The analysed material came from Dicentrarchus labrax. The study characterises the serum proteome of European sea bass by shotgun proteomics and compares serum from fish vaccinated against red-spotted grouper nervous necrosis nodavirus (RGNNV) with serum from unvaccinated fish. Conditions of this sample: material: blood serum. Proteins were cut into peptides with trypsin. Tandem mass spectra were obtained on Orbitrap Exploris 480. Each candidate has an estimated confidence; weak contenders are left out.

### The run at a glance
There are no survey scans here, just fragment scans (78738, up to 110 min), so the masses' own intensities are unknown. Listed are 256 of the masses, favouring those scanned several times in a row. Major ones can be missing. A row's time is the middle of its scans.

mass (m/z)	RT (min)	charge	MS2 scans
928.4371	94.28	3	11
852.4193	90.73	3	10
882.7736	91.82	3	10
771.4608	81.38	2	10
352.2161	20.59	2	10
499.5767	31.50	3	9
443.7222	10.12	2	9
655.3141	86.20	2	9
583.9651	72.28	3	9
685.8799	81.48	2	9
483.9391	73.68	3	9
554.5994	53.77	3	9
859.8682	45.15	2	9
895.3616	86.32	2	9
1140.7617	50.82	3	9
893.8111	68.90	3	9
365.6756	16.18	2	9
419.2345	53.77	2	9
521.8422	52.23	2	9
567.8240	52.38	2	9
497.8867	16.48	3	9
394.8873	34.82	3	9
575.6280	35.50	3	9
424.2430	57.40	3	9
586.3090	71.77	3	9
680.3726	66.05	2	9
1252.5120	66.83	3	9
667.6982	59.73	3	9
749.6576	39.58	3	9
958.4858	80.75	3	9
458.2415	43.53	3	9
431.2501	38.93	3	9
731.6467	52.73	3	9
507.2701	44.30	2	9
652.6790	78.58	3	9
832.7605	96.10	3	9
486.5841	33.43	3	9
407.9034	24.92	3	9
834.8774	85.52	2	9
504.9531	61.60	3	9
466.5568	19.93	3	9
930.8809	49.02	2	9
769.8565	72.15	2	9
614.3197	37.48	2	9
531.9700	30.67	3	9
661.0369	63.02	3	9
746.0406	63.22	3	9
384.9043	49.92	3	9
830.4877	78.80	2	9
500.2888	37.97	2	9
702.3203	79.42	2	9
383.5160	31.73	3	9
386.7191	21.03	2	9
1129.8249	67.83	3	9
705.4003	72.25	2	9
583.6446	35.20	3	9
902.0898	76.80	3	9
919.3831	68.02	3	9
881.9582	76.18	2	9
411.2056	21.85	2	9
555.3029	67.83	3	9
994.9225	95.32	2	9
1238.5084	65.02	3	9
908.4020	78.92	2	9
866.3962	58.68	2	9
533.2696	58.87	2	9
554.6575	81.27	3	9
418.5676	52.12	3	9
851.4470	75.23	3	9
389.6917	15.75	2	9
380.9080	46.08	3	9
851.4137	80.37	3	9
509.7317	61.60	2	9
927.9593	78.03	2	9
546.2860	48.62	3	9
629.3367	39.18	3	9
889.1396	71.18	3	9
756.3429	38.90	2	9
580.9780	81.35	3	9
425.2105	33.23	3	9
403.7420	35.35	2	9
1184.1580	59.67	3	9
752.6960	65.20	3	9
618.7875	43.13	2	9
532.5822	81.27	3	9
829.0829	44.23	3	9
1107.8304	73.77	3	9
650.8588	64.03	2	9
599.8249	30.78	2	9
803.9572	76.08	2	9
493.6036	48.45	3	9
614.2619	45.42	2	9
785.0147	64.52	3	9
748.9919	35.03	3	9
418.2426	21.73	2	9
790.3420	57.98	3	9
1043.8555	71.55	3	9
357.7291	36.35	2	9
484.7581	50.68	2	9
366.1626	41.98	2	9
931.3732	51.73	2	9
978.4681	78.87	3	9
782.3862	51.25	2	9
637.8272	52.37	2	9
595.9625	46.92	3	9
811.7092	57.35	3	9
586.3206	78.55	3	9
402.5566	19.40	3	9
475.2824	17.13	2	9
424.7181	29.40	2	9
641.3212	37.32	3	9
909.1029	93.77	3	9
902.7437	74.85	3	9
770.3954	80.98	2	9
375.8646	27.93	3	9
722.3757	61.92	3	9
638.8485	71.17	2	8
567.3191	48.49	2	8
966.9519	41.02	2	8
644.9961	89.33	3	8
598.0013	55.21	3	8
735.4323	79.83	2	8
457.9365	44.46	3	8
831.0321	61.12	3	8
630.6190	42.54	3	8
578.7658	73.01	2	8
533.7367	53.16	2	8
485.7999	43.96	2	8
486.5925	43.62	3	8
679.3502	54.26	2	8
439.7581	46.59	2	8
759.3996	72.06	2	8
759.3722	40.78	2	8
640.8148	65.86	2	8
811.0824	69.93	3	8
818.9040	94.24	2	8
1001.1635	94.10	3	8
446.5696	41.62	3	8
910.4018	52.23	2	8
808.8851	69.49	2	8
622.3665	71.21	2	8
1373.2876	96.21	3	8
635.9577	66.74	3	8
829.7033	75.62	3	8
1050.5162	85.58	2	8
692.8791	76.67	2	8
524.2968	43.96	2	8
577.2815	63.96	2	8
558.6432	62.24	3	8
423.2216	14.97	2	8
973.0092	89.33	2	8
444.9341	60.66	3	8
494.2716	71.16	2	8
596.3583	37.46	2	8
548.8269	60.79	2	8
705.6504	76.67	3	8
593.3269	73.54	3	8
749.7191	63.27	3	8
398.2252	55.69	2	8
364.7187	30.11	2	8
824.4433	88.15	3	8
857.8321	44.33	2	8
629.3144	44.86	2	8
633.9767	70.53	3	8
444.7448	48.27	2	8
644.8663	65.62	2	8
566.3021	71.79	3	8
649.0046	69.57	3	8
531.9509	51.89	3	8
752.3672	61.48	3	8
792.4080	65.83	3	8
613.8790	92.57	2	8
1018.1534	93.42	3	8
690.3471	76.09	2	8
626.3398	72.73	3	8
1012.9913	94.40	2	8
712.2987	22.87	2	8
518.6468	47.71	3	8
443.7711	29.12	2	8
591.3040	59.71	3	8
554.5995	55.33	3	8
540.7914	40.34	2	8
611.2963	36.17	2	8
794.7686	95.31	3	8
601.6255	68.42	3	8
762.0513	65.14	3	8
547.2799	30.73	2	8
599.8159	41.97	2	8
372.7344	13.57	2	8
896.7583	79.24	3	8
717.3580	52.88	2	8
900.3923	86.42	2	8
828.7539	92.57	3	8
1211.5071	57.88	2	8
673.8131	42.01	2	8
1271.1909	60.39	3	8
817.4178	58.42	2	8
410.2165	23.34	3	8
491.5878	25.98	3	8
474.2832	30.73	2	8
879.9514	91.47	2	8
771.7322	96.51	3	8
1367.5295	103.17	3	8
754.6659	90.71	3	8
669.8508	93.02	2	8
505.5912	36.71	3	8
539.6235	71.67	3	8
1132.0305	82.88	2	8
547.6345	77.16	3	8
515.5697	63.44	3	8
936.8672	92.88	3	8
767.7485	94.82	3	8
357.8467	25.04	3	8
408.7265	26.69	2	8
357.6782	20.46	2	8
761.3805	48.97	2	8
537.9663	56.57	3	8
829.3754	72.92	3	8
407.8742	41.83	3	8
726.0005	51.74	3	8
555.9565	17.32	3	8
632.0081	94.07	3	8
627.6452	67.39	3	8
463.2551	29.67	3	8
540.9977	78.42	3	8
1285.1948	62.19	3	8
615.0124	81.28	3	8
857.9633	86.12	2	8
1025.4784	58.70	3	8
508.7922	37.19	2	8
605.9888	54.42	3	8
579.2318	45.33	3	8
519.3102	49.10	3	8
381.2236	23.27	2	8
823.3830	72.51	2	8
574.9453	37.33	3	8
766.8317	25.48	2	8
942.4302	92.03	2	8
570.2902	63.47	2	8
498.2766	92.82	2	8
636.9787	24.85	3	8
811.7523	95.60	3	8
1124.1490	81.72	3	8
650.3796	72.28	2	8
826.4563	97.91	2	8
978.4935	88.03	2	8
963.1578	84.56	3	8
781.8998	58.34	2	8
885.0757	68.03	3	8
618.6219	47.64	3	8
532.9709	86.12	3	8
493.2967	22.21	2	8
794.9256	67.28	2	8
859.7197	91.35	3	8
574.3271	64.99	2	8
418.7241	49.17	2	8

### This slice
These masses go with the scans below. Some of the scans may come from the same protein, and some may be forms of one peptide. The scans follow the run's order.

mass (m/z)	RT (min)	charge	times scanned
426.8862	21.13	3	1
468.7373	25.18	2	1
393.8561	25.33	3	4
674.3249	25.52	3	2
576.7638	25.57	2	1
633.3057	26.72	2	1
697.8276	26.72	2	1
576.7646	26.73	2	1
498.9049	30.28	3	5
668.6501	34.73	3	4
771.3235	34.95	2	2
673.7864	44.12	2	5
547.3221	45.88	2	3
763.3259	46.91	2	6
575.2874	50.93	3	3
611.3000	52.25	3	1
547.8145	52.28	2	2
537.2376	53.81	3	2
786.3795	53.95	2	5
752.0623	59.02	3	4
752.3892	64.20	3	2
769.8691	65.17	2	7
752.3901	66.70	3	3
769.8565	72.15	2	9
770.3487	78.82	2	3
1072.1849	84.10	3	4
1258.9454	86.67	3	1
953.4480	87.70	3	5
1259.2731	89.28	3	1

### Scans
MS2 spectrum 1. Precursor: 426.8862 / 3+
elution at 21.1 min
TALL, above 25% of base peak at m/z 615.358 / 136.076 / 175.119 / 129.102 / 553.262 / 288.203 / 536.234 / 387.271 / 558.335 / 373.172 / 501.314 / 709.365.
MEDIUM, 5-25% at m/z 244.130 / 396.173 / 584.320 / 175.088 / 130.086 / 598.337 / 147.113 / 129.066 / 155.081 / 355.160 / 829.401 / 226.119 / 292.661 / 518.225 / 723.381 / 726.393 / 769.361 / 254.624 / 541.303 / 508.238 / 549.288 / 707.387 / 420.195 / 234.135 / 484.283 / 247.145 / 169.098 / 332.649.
Peak identities:
175.119	y1
288.203	y2
387.271	y3
501.314	y4
558.335	y5
615.358	y6
244.130	b2
373.172	b3
536.234	b4
332.649	b5++
484.283	y4-NH3
726.393	y7-NH3
226.119	b2-H2O
355.160	b3-H2O
518.225	b4-H2O
508.238	a4
136.076	imm. Y
Leading candidate: KDEYQGGNVIR (confident, 99%)

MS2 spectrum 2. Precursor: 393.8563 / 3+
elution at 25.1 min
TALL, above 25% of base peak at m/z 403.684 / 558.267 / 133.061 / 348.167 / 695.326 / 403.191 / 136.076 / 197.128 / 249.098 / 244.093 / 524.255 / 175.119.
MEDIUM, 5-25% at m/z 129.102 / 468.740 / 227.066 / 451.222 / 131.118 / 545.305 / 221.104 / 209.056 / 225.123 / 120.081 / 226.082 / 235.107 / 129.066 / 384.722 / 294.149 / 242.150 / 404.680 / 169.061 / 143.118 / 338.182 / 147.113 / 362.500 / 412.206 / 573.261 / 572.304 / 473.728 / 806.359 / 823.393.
Peak identities:
175.119	y1
338.182	y2
558.267	y4
695.326	y5
348.167	y5++
823.393	y6
468.740	y7++
244.093	b2
806.359	y6-NH3
403.684	y6-NH3++
524.255	y8-NH3++
226.082	b2-H2O
227.066	b2-NH3
242.150	int(QL)
136.076	imm. Y
Leading candidate: DQLQHYGYR (confident, 99%)

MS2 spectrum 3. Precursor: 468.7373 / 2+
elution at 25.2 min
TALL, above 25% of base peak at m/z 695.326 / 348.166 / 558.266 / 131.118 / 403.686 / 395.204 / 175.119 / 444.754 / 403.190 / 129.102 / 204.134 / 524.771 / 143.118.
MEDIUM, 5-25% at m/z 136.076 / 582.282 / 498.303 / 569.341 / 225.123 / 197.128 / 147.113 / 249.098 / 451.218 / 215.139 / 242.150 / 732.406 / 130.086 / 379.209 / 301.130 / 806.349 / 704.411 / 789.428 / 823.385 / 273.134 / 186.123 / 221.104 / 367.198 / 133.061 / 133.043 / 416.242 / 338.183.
Relative to scan 2, the neutral mass is about 243.09 Da lighter. Shared peaks include that scan's y1, y2, y4, y5, y5++ and y6.
Peak identities:
175.119	y1
338.183	y2
395.204	y3
558.266	y4
695.326	y5
348.166	y5++
823.385	y6
242.150	b2
379.209	b3
403.686	y6-NH3++
225.123	b2-NH3
273.134	int(HY-CO)
301.130	int(HY)
136.076	imm. Y
Leading candidate: LQHYGYR (confident, 99%)

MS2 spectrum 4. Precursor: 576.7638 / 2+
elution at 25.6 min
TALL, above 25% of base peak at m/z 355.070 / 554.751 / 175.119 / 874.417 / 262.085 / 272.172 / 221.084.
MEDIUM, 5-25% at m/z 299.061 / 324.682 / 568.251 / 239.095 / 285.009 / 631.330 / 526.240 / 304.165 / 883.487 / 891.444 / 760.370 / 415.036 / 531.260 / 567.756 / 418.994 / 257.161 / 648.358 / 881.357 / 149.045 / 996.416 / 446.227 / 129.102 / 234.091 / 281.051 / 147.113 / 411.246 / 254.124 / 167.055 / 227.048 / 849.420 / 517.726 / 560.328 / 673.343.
Peak identities:
175.119	y1
272.172	y2
648.358	y5
324.682	y5++
891.444	y7
446.227	y7++
526.240	y8++
262.085	b2
881.357	b7
411.246	y3-NH3
631.330	y5-NH3
760.370	y6-NH3
874.417	y7-NH3
517.726	y8-NH3++
234.091	a2
567.756	precursor-H2O++
568.251	precursor-NH3++
Leading candidate: TC[Carbamidomethyl]NEGYRPR (confident, 99%)

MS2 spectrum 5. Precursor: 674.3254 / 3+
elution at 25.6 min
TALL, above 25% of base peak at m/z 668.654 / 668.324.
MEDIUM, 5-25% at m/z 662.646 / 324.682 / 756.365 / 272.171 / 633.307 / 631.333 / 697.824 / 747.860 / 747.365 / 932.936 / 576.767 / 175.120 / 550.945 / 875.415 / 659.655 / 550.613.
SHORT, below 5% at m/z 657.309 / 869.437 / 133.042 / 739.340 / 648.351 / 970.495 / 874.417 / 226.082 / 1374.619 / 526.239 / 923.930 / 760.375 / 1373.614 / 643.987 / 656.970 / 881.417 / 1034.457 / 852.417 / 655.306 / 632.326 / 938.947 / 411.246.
Compared with scan 4, the neutral mass is about 868.44 Da heavier. Shared peaks include scan 4's y1, y2, y5, y5++ and y8++.
Peak identities:
175.120	y1
272.171	y2
648.351	y5
324.682	y5++
526.239	y8++
576.767	y9++
633.307	y10++
697.824	y11++
747.365	y12++
550.613	y13+++
756.365	b6
869.437	b7
970.495	b8
1373.614	b11
875.415	b14++
923.930	b15++
411.246	y3-NH3
631.333	y5-NH3
760.375	y6-NH3
874.417	y7-NH3
1034.457	y8-NH3
881.417	y14-NH3++
226.082	b2-NH3
739.340	b6-NH3
852.417	b7-NH3
668.324	precursor-H2O+++
668.654	precursor-NH3+++
133.042	imm. C(cam)
550.945	y13+++ 13C
1374.619	b11 13C
Leading candidate: QNERVEITC[Carbamidomethyl]NEGYRPR (confident, 99%)

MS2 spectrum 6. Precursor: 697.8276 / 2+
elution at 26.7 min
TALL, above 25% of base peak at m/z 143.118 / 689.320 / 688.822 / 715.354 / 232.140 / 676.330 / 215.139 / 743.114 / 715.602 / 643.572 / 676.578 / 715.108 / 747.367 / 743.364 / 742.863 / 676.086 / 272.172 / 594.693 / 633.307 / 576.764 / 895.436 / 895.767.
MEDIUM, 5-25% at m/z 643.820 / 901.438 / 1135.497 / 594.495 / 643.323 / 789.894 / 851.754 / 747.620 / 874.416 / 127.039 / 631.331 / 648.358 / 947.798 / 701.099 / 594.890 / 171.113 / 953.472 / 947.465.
Relative to scan 5, this peptide measures about 626.31 Da lighter. Recurring here: scan 5's y2, y5, y9++ and y10++.
Peak identities:
272.172	y2
648.358	y5
576.764	y9++
633.307	y10++
631.331	y5-NH3
874.416	y7-NH3
1135.497	y9-NH3
215.139	a2
688.822	precursor-H2O++
689.320	precursor-NH3++
Leading candidate: EITC[Carbamidomethyl]NEGYRPR (probable, 90%)

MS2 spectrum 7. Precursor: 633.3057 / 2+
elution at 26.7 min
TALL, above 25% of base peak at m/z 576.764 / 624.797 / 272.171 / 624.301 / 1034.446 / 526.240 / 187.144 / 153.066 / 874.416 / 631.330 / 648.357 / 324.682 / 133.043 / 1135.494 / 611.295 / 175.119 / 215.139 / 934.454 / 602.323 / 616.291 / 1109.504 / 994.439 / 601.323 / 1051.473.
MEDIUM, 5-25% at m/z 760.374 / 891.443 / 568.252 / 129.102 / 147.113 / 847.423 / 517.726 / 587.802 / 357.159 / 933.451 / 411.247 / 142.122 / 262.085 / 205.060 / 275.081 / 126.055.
Compared with scan 4, the neutral mass is about 113.08 Da heavier. Recurring here: scan 4's y1, y2, y5, y5++, y7 and y8++. Moved by the same mass: that scan's b7 to 994.439 (b8 here).
Peak identities:
175.119	y1
272.171	y2
648.357	y5
324.682	y5++
891.443	y7
1051.473	y8
526.240	y8++
576.764	y9++
215.139	b2
994.439	b8
411.247	y3-NH3
631.330	y5-NH3
760.374	y6-NH3
874.416	y7-NH3
1034.446	y8-NH3
517.726	y8-NH3++
1135.494	y9-NH3
568.252	y9-NH3++
357.159	b3-H2O
187.144	a2
624.301	precursor-H2O++
624.797	precursor-NH3++
262.085	int(TC[Carbamidomethyl])
275.081	int(C[Carbamidomethyl]N)
133.043	imm. C(cam)
Leading candidate: ITC[Carbamidomethyl]NEGYRPR (confident, 99%)

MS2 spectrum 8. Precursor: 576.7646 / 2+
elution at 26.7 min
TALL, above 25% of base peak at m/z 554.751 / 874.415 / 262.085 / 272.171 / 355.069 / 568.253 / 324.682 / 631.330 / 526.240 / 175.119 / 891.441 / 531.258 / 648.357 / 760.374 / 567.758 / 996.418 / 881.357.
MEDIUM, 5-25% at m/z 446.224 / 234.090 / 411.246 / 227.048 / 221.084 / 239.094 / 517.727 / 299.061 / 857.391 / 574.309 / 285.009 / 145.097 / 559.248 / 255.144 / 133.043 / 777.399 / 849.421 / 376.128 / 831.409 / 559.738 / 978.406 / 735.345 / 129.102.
The same precursor as scan 4. Shared peaks include that scan's b7, y1, y2, y5, y5++, y7, y7++ and y8++.
Peak identities:
175.119	y1
272.171	y2
648.357	y5
324.682	y5++
777.399	y6
891.441	y7
446.224	y7++
526.240	y8++
262.085	b2
376.128	b3
881.357	b7
978.406	b8
255.144	y2-NH3
411.246	y3-NH3
574.309	y4-NH3
631.330	y5-NH3
760.374	y6-NH3
874.415	y7-NH3
517.727	y8-NH3++
234.090	a2
567.758	precursor-H2O++
568.253	precursor-NH3++
133.043	imm. C(cam)
Leading candidate: TC[Carbamidomethyl]NEGYRPR (confident, 99%)

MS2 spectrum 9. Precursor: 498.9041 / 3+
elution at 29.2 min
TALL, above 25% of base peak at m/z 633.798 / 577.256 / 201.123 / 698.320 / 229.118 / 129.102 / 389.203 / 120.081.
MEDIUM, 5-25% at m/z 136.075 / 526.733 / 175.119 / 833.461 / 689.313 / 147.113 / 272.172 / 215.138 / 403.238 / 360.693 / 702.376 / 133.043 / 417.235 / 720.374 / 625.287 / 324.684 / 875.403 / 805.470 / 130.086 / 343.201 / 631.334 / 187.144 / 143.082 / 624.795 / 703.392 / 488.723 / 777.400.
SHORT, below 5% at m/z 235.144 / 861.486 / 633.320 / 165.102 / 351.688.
Compared with scan 7, the neutral mass is about 229.09 Da heavier. Shared peaks include that scan's y1, y2 and y5++.
Peak identities:
175.119	y1
272.172	y2
324.684	y5++
777.400	y6
389.203	y6++
526.733	y8++
577.256	y9++
633.798	y10++
698.320	y11++
229.118	b2
631.334	y5-NH3
875.403	y7-NH3
624.795	y10-H2O++
625.287	y10-NH3++
689.313	y11-H2O++
201.123	a2
187.144	int(IT-CO)
215.138	int(IT)
133.043	imm. C(cam)
136.075	imm. Y
Leading candidate: VEITC[Carbamidomethyl]N[Deamidated]EGYRPR (confident, 99%)

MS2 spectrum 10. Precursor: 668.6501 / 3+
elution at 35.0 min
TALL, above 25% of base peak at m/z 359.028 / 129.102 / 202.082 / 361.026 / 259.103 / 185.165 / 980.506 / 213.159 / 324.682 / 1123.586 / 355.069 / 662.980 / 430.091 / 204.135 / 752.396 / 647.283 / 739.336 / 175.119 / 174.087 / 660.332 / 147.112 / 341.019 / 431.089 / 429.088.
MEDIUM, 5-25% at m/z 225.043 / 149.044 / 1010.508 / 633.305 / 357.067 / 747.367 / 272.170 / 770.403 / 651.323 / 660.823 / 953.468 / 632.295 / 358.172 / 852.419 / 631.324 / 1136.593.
Compared with scan 5, the neutral mass is about 17.03 Da lighter. The peaks in common include scan 5's y1, y2, y5++, y10++ and y12++. Moved by the same mass: that scan's b6 to 739.336, b7 to 852.419, b8 to 953.468.
Peak identities:
175.119	y1
272.170	y2
324.682	y5++
633.305	y10++
747.367	y12++
739.336	b6
852.419	b7
953.468	b8
631.324	y5-NH3
662.980	precursor-NH3+++
Leading candidate: [Gln->pyro-Glu]-QNERVEITC[Carbamidomethyl]NEGYRPR (probable, 90%)

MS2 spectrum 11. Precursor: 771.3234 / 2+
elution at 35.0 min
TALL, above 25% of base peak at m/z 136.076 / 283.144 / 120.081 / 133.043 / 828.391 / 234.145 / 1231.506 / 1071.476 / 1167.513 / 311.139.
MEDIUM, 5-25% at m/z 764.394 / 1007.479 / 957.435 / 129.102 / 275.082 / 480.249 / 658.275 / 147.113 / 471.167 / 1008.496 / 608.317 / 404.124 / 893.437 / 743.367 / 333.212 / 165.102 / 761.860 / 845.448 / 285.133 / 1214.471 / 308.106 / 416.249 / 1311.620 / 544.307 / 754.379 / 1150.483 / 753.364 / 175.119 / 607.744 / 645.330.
Peak identities:
147.113	y1
234.145	y2
333.212	y3
480.249	y4
828.391	y7
957.435	y8
1071.476	y9
1231.506	y10
311.139	b2
471.167	b3
129.102	y1-H2O
416.249	y4-CH4SO
544.307	y5-CH4SO
753.364	y6-H2O
764.394	y7-CH4SO
893.437	y8-CH4SO
1007.479	y9-CH4SO
1167.513	y10-CH4SO
1214.471	y10-NH3
607.744	y10-NH3++
283.144	a2
275.082	int(C[Carbamidomethyl]N)
308.106	int(FC[Carbamidomethyl])
404.124	int(C[Carbamidomethyl]NE)
120.081	imm. F
133.043	imm. C(cam)
136.076	imm. Y
Leading candidate: YFC[Carbamidomethyl]NEGYQM[Oxidation]VSK (confident, 99%)

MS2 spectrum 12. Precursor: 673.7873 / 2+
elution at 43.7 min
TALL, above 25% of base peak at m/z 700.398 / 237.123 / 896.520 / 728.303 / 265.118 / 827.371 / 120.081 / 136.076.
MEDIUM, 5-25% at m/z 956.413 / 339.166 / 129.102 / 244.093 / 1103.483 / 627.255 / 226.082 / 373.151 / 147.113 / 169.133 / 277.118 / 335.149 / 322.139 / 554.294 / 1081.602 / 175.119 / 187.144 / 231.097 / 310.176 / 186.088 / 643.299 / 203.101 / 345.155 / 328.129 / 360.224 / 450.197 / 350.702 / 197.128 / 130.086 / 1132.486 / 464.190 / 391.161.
Peak identities:
175.119	y1
335.149	y2
464.190	y3
627.255	y4
728.303	y5
827.371	y6
956.413	y7
1103.483	y8
244.093	b2
391.161	b3
226.082	b2-H2O
373.151	b3-H2O
120.081	imm. F
136.076	imm. Y
Leading candidate: ENFEVTYEC[Carbamidomethyl]R (confident, 99%)

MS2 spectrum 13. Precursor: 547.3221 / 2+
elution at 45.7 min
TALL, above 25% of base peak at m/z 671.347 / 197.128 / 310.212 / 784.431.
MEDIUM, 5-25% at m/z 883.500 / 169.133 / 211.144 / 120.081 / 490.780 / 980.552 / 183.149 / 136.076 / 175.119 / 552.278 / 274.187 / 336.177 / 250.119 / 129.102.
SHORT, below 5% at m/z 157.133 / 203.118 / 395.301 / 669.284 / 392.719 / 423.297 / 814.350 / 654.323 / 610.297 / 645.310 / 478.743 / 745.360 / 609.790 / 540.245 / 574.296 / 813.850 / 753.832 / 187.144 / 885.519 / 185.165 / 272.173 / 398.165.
Peak identities:
175.119	y1
274.187	y2
574.296	y5
671.347	y6
336.177	y6++
784.431	y7
392.719	y7++
883.500	y8
980.552	y9
490.780	y9++
211.144	b2
310.212	b3
423.297	b4
654.323	y6-NH3
183.149	a2
395.301	a4
169.133	int(PV-CO)
197.128	int(PV)
398.165	int(PNGE)
Leading candidate: IPVIPNGEVR (confident, 99%)

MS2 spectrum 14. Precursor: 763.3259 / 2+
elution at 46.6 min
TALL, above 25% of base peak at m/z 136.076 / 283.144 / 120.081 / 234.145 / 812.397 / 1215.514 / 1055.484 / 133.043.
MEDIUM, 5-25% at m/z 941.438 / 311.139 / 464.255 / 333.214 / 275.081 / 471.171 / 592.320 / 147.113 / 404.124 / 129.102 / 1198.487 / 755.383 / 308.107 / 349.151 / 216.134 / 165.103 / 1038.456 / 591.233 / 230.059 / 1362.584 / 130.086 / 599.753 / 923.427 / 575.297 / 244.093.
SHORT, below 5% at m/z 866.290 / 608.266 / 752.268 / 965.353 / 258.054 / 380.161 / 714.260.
Compared with scan 11, this peptide measures about 15.99 Da lighter. Recurring here: that scan's b2, b3, y1, y2 and y3. Moved by the same mass: that scan's y4 to 464.255, y7 to 812.397, y8 to 941.438, y9 to 1055.484, y10 to 1215.514.
Peak identities:
147.113	y1
234.145	y2
333.214	y3
464.255	y4
592.320	y5
755.383	y6
812.397	y7
941.438	y8
1055.484	y9
1215.514	y10
608.266	y10++
1362.584	y11
311.139	b2
471.171	b3
714.260	b5
129.102	y1-H2O
130.086	y1-NH3
216.134	y2-H2O
923.427	y8-H2O
1038.456	y9-NH3
1198.487	y10-NH3
599.753	y10-NH3++
283.144	a2
244.093	int(NE)
275.081	int(C[Carbamidomethyl]N)
308.107	int(FC[Carbamidomethyl])
349.151	int(GYQ)
404.124	int(C[Carbamidomethyl]NE)
120.081	imm. F
133.043	imm. C(cam)
136.076	imm. Y
Leading candidate: YFC[Carbamidomethyl]NEGYQMVSK (confident, 99%)

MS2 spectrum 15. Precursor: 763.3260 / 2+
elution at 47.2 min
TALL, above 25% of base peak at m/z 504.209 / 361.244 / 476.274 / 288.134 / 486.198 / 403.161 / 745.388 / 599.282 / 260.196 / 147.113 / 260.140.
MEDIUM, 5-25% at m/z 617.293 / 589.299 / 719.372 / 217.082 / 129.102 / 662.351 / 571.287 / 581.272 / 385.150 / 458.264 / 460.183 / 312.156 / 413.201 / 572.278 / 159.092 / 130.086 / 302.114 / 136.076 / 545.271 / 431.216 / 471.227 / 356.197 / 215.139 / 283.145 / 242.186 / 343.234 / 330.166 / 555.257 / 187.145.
Peak identities:
147.113	y1
471.227	y8++
129.102	y1-H2O
130.086	y1-NH3
283.145	a2
136.076	imm. Y
Leading candidate: YFC[Carbamidomethyl]NEGYQMVSK (possible, 60%)

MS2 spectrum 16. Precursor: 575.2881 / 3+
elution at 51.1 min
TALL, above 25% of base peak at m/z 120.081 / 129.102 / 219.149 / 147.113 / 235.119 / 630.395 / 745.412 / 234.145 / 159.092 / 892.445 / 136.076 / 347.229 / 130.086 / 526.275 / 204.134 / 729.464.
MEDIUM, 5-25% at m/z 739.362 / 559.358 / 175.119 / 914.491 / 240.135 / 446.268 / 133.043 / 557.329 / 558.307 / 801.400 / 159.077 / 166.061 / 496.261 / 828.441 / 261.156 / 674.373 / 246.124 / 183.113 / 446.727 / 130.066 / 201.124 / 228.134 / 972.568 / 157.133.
Peak identities:
147.113	y1
204.134	y2
446.268	y4
559.358	y5
630.395	y6
729.464	y7
972.568	y9
739.362	y13++
129.102	y1-H2O
130.086	y1-NH3
219.149	a2
228.134	int(LN)
120.081	imm. F
133.043	imm. C(cam)
159.092	imm. W
Leading candidate: FVC[Carbamidomethyl]TDEGWVALNKGK (confident, 99%)

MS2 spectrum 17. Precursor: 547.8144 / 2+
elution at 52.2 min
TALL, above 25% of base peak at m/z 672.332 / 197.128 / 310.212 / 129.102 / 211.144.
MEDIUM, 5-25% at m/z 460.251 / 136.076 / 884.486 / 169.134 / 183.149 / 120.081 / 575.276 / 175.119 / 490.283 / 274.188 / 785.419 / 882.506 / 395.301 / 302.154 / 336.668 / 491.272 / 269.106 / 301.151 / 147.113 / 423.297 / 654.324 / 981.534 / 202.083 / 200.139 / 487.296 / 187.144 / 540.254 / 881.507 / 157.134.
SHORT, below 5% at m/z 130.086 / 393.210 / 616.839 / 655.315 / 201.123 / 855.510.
Against scan 13, the neutral mass is about 0.98 Da heavier. The peaks in common include that scan's b2, b3, b4, y1 and y2. Shifted by that mass, divided by the ion's charge: that scan's y5 to 575.276, y6 to 672.332, y6++ to 336.668, y7 to 785.419, y7++ to 393.210.
Peak identities:
175.119	y1
274.188	y2
460.251	y4
575.276	y5
672.332	y6
336.668	y6++
785.419	y7
393.210	y7++
884.486	y8
981.534	y9
491.272	y9++
211.144	b2
310.212	b3
423.297	b4
654.324	y6-H2O
183.149	a2
395.301	a4
169.134	int(PV-CO)
197.128	int(PV)
Leading candidate: IPVIPN[Deamidated]GEVR (confident, 99%)

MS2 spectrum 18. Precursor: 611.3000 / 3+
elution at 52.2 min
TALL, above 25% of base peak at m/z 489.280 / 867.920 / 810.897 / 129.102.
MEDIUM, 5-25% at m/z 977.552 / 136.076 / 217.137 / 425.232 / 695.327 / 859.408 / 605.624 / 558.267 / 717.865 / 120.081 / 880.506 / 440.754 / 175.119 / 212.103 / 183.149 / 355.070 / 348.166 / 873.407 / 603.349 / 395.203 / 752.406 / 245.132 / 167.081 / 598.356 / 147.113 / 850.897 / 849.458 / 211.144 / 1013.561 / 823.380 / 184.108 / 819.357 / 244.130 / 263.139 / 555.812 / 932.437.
Relative to scan 2, this peptide measures about 652.33 Da heavier. Recurring here: scan 2's y1, y4, y5, y5++ and y6.
Peak identities:
175.119	y1
395.203	y3
558.267	y4
695.327	y5
348.166	y5++
823.380	y6
717.865	y11++
810.897	y13++
867.920	y14++
212.103	b2
859.408	y14-NH3++
184.108	a2
605.624	precursor-NH3+++
136.076	imm. Y
Leading candidate: PNGEVRDQLQHYGYR (confident, 99%)

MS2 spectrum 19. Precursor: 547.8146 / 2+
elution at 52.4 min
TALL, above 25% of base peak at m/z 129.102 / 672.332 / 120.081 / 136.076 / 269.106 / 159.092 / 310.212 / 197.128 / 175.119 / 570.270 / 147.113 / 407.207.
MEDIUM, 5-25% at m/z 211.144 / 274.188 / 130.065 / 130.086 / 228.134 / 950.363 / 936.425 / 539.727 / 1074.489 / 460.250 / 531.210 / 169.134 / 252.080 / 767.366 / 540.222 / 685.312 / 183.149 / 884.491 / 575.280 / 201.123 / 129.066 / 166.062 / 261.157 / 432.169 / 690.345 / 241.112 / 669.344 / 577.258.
Same precursor as scan 17 and at about the same time. The peaks in common include scan 17's b2, b3, y1, y2, y4, y5, y6 and y8.
Peak identities:
175.119	y1
274.188	y2
460.250	y4
575.280	y5
672.332	y6
884.491	y8
211.144	b2
310.212	b3
183.149	a2
Leading candidate: IPVIPN[Deamidated]GEVR (confident, 99%)

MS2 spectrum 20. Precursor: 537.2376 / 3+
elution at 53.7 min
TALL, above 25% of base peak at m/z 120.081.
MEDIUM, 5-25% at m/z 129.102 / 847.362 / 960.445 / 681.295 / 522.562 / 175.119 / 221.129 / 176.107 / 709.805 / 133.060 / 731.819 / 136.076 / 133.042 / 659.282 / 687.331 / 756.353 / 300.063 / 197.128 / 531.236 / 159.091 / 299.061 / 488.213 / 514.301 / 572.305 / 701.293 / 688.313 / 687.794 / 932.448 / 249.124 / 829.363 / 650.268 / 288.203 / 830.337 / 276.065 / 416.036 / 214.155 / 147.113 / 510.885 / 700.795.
Peak identities:
175.119	y1
288.203	y2
681.295	y12++
731.819	y13++
488.213	y13+++
249.124	b2
221.129	a2
531.236	precursor-H2O+++
120.081	imm. F
133.042	imm. C(cam)
136.076	imm. Y
Leading candidate: FTC[Carbamidomethyl]ETGYISGPAIR, carrying a calcium ion in place of two protons (+37.947 Da) at an undetermined site (unlikely, 35%)

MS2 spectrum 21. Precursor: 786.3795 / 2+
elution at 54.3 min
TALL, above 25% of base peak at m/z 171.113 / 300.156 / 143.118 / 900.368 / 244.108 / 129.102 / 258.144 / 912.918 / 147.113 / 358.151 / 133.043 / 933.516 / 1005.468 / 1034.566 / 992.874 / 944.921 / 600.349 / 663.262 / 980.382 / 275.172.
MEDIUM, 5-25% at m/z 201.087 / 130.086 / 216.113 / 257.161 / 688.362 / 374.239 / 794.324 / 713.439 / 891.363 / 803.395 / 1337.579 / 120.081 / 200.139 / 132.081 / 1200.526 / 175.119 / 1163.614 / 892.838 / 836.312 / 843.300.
Peak identities:
175.119	y1
600.349	y6
713.439	y7
933.516	y9
1034.566	y10
1163.614	y11
120.081	imm. F
133.043	imm. C(cam)
Leading candidate: FTC[Carbamidomethyl]ETGYISGPAIR (probable, 90%)

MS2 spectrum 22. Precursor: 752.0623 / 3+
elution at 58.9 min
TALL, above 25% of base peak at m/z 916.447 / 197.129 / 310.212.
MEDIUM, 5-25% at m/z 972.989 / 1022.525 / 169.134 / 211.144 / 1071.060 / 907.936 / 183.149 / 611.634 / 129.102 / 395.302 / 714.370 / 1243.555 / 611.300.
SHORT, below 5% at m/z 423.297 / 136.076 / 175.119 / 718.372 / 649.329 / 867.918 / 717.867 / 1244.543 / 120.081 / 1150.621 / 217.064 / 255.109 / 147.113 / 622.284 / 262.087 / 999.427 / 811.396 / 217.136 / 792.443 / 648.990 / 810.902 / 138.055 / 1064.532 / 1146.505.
Relative to scan 18, the neutral mass is about 422.29 Da heavier. Shared peaks include that scan's y1, y11++, y13++ and y14++.
Peak identities:
175.119	y1
1064.532	y8
717.867	y11++
810.902	y13++
867.918	y14++
916.447	y15++
972.989	y16++
1022.525	y17++
1071.060	y18++
714.370	y18+++
211.144	b2
310.212	b3
423.297	b4
907.936	y15-NH3++
183.149	a2
395.302	a4
169.134	int(PV-CO)
197.129	int(PV)
136.076	imm. Y
718.372	y11++ 13C
Leading candidate: IPVIPNGEVRDQLQHYGYR (confident, 99%)

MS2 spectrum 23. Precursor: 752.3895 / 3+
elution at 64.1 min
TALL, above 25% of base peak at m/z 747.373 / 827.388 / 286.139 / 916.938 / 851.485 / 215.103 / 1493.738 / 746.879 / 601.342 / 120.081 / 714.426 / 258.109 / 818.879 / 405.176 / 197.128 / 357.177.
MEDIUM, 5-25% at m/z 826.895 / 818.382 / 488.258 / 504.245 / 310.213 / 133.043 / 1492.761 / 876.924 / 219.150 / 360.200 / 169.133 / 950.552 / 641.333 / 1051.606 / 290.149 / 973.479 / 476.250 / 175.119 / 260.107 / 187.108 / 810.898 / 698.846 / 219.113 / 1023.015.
Compared with scan 22, the neutral mass is about 0.98 Da heavier. Recurring here: scan 22's b3, y1 and y13++. Moved by the same mass, divided by the ion's charge: scan 22's y15++ to 916.938, y16++ to 973.479, y17++ to 1023.015.
Peak identities:
175.119	y1
810.898	y13++
916.938	y15++
973.479	y16++
1023.015	y17++
310.213	b3
Leading candidate: IPVIPN[Deamidated]GEVRDQLQHYGYR (probable, 85%)

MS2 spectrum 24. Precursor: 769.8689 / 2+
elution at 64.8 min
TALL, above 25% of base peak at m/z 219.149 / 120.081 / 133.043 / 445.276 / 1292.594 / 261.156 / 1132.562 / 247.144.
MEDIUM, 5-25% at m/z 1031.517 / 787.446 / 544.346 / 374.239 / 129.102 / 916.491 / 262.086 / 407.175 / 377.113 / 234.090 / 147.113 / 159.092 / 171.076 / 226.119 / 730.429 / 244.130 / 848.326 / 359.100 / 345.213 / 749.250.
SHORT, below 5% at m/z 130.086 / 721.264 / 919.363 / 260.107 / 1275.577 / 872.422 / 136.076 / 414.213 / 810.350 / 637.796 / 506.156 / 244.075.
Relative to scan 16, this peptide measures about 185.12 Da lighter. Shared peaks include that scan's y1. Moved by the same mass: scan 16's y4 to 261.156 (y2 here), y5 to 374.239 (y3 here), y6 to 445.276 (y4 here), y7 to 544.346 (y5 here), y9 to 787.446 (y7 here).
Peak identities:
147.113	y1
261.156	y2
374.239	y3
445.276	y4
544.346	y5
730.429	y6
787.446	y7
916.491	y8
1031.517	y9
1132.562	y10
1292.594	y11
247.144	b2
407.175	b3
129.102	y1-H2O
130.086	y1-NH3
244.130	y2-NH3
1275.577	y11-NH3
637.796	y11-H2O++
219.149	a2
234.090	int(C[Carbamidomethyl]T-CO)
244.075	int(C[Carbamidomethyl]T-H2O)
260.107	int(VC[Carbamidomethyl])
262.086	int(C[Carbamidomethyl]T)
359.100	int(C[Carbamidomethyl]TD-H2O)
377.113	int(C[Carbamidomethyl]TD)
414.213	int(GWVA)
506.156	int(C[Carbamidomethyl]TDE)
120.081	imm. F
133.043	imm. C(cam)
159.092	imm. W
Leading candidate: FVC[Carbamidomethyl]TDEGWVALNK (confident, 99%)

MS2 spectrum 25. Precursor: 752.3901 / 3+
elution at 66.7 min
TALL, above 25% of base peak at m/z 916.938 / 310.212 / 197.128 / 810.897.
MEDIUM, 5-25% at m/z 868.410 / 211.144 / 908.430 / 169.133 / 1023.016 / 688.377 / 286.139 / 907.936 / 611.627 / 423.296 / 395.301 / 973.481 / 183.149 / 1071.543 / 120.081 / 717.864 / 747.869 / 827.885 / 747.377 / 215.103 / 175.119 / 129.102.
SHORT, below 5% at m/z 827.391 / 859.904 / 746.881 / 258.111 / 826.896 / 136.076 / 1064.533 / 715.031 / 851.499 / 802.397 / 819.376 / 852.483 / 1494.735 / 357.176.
The same precursor as scan 23, but 3 min later. Recurring here: that scan's b3, y1, y13++, y15++, y16++ and y17++.
Peak identities:
175.119	y1
1064.533	y8
717.864	y11++
810.897	y13++
868.410	y14++
916.938	y15++
973.481	y16++
1023.016	y17++
1071.543	y18++
211.144	b2
310.212	b3
423.296	b4
859.904	y14-NH3++
907.936	y15-H2O++
908.430	y15-NH3++
183.149	a2
395.301	a4
169.133	int(PV-CO)
197.128	int(PV)
286.139	int(GEV)
357.176	int(DQL)
136.076	imm. Y
Leading candidate: IPVIPN[Deamidated]GEVRDQLQHYGYR (confident, 99%)

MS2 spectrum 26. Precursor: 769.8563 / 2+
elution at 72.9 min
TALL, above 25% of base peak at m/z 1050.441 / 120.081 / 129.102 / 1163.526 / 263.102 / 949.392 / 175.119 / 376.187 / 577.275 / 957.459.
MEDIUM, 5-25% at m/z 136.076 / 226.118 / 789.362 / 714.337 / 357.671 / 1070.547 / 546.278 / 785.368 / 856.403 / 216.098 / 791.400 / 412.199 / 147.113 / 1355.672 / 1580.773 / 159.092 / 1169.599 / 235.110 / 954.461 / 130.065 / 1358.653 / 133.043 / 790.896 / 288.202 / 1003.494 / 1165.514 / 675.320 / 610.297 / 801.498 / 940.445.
Peak identities:
175.119	y1
546.278	y4
675.320	y5
789.362	y6
949.392	y7
1163.526	y9
263.102	b2
376.187	b3
235.110	a2
120.081	imm. F
133.043	imm. C(cam)
159.092	imm. W
Leading candidate: FDILTC[Carbamidomethyl]NEGQWR (confident, 99%)

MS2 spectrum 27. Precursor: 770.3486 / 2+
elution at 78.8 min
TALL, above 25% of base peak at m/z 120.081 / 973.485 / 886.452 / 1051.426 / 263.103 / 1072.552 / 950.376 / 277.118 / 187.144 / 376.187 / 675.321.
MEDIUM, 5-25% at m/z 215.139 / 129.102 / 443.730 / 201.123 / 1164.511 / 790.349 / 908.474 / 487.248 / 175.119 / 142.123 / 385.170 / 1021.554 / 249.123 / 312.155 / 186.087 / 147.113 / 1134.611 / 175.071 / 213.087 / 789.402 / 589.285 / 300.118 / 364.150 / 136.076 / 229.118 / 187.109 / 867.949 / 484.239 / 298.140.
Against scan 26, the neutral mass is about 0.98 Da heavier. Recurring here: that scan's b2, b3, y1 and y5. Moved by the same mass: scan 26's y6 to 790.349, y7 to 950.376, y9 to 1164.511.
Peak identities:
175.119	y1
675.321	y5
790.349	y6
950.376	y7
1164.511	y9
263.103	b2
376.187	b3
120.081	imm. F
Leading candidate: FDILTC[Carbamidomethyl]N[Deamidated]EGQWR (confident, 98%)

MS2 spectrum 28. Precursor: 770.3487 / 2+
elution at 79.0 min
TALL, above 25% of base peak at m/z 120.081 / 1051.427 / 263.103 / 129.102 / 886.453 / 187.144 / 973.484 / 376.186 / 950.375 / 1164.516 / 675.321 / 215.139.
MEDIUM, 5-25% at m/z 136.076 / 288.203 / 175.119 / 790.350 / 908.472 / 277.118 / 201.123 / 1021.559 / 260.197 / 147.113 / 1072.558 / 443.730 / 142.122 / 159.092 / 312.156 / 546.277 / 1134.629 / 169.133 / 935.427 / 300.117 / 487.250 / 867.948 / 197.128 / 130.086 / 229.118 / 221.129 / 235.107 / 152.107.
The same precursor as scan 27 and at about the same time. Shared peaks include scan 27's b2, b3, y1, y5, y6, y7 and y9.
Peak identities:
175.119	y1
546.277	y4
675.321	y5
790.350	y6
950.375	y7
1164.516	y9
263.103	b2
376.186	b3
1051.427	b9
235.107	a2
187.144	int(LT-CO)
197.128	int(LT-H2O)
201.123	int(DI-CO)
215.139	int(LT)
229.118	int(DI)
120.081	imm. F
159.092	imm. W
Leading candidate: FDILTC[Carbamidomethyl]N[Deamidated]EGQWR (confident, 99%)

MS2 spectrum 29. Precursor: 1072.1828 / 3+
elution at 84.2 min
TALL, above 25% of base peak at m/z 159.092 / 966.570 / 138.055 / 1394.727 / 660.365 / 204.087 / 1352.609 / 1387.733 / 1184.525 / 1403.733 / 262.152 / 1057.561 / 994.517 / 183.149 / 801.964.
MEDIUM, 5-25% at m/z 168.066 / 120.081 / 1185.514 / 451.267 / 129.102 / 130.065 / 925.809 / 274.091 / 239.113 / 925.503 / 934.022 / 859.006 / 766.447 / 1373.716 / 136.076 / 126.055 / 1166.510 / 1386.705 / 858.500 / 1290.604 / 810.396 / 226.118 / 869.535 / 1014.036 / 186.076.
Peak identities:
966.570	y10
994.517	b8
129.102	y1-H2O
120.081	imm. F
136.076	imm. Y
159.092	imm. W
Leading candidate: LDKWSNHLPIC[Carbamidomethyl]DPFSC[Carbamidomethyl]DYPPADGGLIVK (possible, 60%)

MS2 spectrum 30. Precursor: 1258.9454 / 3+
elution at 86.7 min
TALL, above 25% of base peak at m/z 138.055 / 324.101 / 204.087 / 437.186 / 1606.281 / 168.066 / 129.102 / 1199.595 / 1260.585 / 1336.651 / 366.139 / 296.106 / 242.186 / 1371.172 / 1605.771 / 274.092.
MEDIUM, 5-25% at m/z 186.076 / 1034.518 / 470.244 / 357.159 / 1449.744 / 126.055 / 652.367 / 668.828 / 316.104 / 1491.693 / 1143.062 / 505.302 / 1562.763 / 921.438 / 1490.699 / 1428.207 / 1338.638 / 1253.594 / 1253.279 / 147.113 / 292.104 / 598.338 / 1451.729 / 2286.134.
Peak identities:
147.113	y1
505.302	y5
652.367	y6
1199.595	y11
1336.651	y12
668.828	y12++
1449.744	y13
1143.062	y20++
1371.172	y24++
1605.771	y28++
324.101	b2
437.186	b3
921.438	b7
1034.518	b8
1490.699	b12
129.102	y1-H2O
296.106	a2
1253.279	precursor-NH3+++
242.186	int(LK)
357.159	int(PC[Carbamidomethyl]V)
470.244	int(PC[Carbamidomethyl]VL)
1491.693	b12 13C
1606.281	y28++ 13C
Leading candidate: C[Carbamidomethyl]YLKPC[Carbamidomethyl]VLPEETPNGYYQIIHGEDFVFGTTVK (probable, 90%)

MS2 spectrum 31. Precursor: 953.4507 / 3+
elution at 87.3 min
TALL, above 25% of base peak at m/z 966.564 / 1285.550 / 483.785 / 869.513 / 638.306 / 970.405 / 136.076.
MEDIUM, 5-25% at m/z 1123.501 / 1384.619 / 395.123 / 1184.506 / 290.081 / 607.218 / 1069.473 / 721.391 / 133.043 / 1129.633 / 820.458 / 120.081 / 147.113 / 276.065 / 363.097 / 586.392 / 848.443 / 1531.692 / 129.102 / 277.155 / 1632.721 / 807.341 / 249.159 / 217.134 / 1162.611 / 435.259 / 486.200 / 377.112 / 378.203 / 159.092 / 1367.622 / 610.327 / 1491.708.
Peak identities:
147.113	y1
586.392	y6
869.513	y9
435.259	y9++
966.564	y10
483.785	y10++
1129.633	y11
1491.708	y14
638.306	b5
848.443	b7
1123.501	b9
1367.622	b11
129.102	y1-H2O
276.065	int(C[Carbamidomethyl]D)
363.097	int(SC[Carbamidomethyl]D)
486.200	int(PIC[Carbamidomethyl]D)
607.218	int(PFSC[Carbamidomethyl]D)
120.081	imm. F
133.043	imm. C(cam)
136.076	imm. Y
159.092	imm. W
Leading candidate: WSNHLPIC[Carbamidomethyl]DPFSC[Carbamidomethyl]DYPPADGGLIVK (probable, 90%)

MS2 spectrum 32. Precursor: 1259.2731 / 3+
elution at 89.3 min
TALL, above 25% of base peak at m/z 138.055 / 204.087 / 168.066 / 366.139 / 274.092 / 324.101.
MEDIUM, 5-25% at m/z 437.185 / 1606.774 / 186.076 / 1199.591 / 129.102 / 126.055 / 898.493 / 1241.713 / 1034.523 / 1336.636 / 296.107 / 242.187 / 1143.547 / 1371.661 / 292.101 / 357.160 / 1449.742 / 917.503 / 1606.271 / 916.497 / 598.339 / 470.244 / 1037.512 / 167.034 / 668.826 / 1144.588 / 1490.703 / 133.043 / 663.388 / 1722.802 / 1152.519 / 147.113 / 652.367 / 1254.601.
Relative to scan 30, the neutral mass is about 0.98 Da heavier. The peaks in common include that scan's b8, b12, y1, y6, y11, y12, y12++ and y13. Shifted by that mass, divided by the ion's charge: scan 30's y20++ to 1143.547, y24++ to 1371.661, y28++ to 1606.271.
Peak identities:
147.113	y1
652.367	y6
898.493	y8
1199.591	y11
1336.636	y12
668.826	y12++
1449.742	y13
1037.512	y18++
1143.547	y20++
1371.661	y24++
1606.271	y28++
324.101	b2
437.185	b3
1034.523	b8
1490.703	b12
129.102	y1-H2O
133.043	a1
296.107	a2
357.160	int(PC[Carbamidomethyl]V)
470.244	int(PC[Carbamidomethyl]VL)
1606.774	y28++ 13C
Leading candidate: C[Carbamidomethyl]YLKPC[Carbamidomethyl]VLPEETPN[Deamidated]GYYQIIHGEDFVFGTTVK (probable, 85%)

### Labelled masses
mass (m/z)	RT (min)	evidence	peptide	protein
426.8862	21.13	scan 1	KDEYQGGNVIR	Sushi domain-containing protein (A0A8C4NNZ1)
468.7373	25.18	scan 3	LQHYGYR	Sushi domain-containing protein (A0A8C4NNZ1)
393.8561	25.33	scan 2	DQLQHYGYR	Sushi domain-containing protein (A0A8C4NNZ1)
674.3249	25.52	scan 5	QNERVEITC[Carbamidomethyl]NEGYRPR	Sushi domain-containing protein (A0A8C4NNZ1)
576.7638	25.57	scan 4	TC[Carbamidomethyl]NEGYRPR	Sushi domain-containing protein (A0A8C4NNZ1)
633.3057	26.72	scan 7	ITC[Carbamidomethyl]NEGYRPR	Sushi domain-containing protein (A0A8C4NNZ1)
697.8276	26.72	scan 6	EITC[Carbamidomethyl]NEGYRPR	Sushi domain-containing protein (A0A8C4NNZ1)
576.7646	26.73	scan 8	TC[Carbamidomethyl]NEGYRPR	Sushi domain-containing protein (A0A8C4NNZ1)
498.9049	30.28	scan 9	VEITC[Carbamidomethyl]N[Deamidated]EGYRPR	Sushi domain-containing protein (A0A8C4NNZ1)
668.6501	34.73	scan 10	[Gln->pyro-Glu]-QNERVEITC[Carbamidomethyl]NEGYRPR	Sushi domain-containing protein (A0A8C4NNZ1)
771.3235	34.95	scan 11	YFC[Carbamidomethyl]NEGYQM[Oxidation]VSK	Sushi domain-containing protein (A0A8C4NNZ1)
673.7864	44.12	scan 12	ENFEVTYEC[Carbamidomethyl]R	Sushi domain-containing protein (A0A8C4NNZ1)
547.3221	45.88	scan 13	IPVIPNGEVR	Sushi domain-containing protein (A0A8C4NNZ1)
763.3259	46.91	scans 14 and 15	YFC[Carbamidomethyl]NEGYQMVSK	Sushi domain-containing protein (A0A8C4NNZ1)
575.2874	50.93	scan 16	FVC[Carbamidomethyl]TDEGWVALNKGK	Sushi domain-containing protein (A0A8C4NNZ1)
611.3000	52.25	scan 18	PNGEVRDQLQHYGYR	Sushi domain-containing protein (A0A8C4NNZ1)
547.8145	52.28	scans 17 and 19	IPVIPN[Deamidated]GEVR	Sushi domain-containing protein (A0A8C4NNZ1)
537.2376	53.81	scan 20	FTC[Carbamidomethyl]ETGYISGPAIR with a calcium ion in place of two protons (+37.947 Da); the site is not settled (only a guess)	Sushi domain-containing protein (A0A8C4NNZ1), if the peptide is right
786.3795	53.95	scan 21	FTC[Carbamidomethyl]ETGYISGPAIR	Sushi domain-containing protein (A0A8C4NNZ1)
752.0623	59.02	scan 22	IPVIPNGEVRDQLQHYGYR	Sushi domain-containing protein (A0A8C4NNZ1)
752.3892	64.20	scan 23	IPVIPN[Deamidated]GEVRDQLQHYGYR	Sushi domain-containing protein (A0A8C4NNZ1)
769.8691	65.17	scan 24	FVC[Carbamidomethyl]TDEGWVALNK	Sushi domain-containing protein (A0A8C4NNZ1)
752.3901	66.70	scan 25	IPVIPN[Deamidated]GEVRDQLQHYGYR	Sushi domain-containing protein (A0A8C4NNZ1)
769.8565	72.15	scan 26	FDILTC[Carbamidomethyl]NEGQWR	Sushi domain-containing protein (A0A8C4NNZ1)
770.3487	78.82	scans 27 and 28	FDILTC[Carbamidomethyl]N[Deamidated]EGQWR	Sushi domain-containing protein (A0A8C4NNZ1)
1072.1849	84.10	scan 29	LDKWSNHLPIC[Carbamidomethyl]DPFSC[Carbamidomethyl]DYPPADGGLIVK (uncertain)	Sushi domain-containing protein (A0A8C4NNZ1), if the peptide is right
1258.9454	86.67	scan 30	C[Carbamidomethyl]YLKPC[Carbamidomethyl]VLPEETPNGYYQIIHGEDFVFGTTVK	Sushi domain-containing protein (A0A8C4NNZ1)
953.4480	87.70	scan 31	WSNHLPIC[Carbamidomethyl]DPFSC[Carbamidomethyl]DYPPADGGLIVK	Sushi domain-containing protein (A0A8C4NNZ1)
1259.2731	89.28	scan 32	C[Carbamidomethyl]YLKPC[Carbamidomethyl]VLPEETPN[Deamidated]GYYQIIHGEDFVFGTTVK	Sushi domain-containing protein (A0A8C4NNZ1)

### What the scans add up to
- Scans 1, 2, 3, 4, 5, 6, 7, 8, 9, 10, 11, 12, 13, 14, 16, 17, 18, 19, 21, 22, 23, 24, 25, 26, 27, 28, 30, 31 and 32: 19 peptides of Sushi domain-containing protein (A0A8C4NNZ1). These scans cover residues 616-662, 694-703, 771-854 and 865-889 of its 1129 residues. Scans 15, 20 and 29 may belong here too.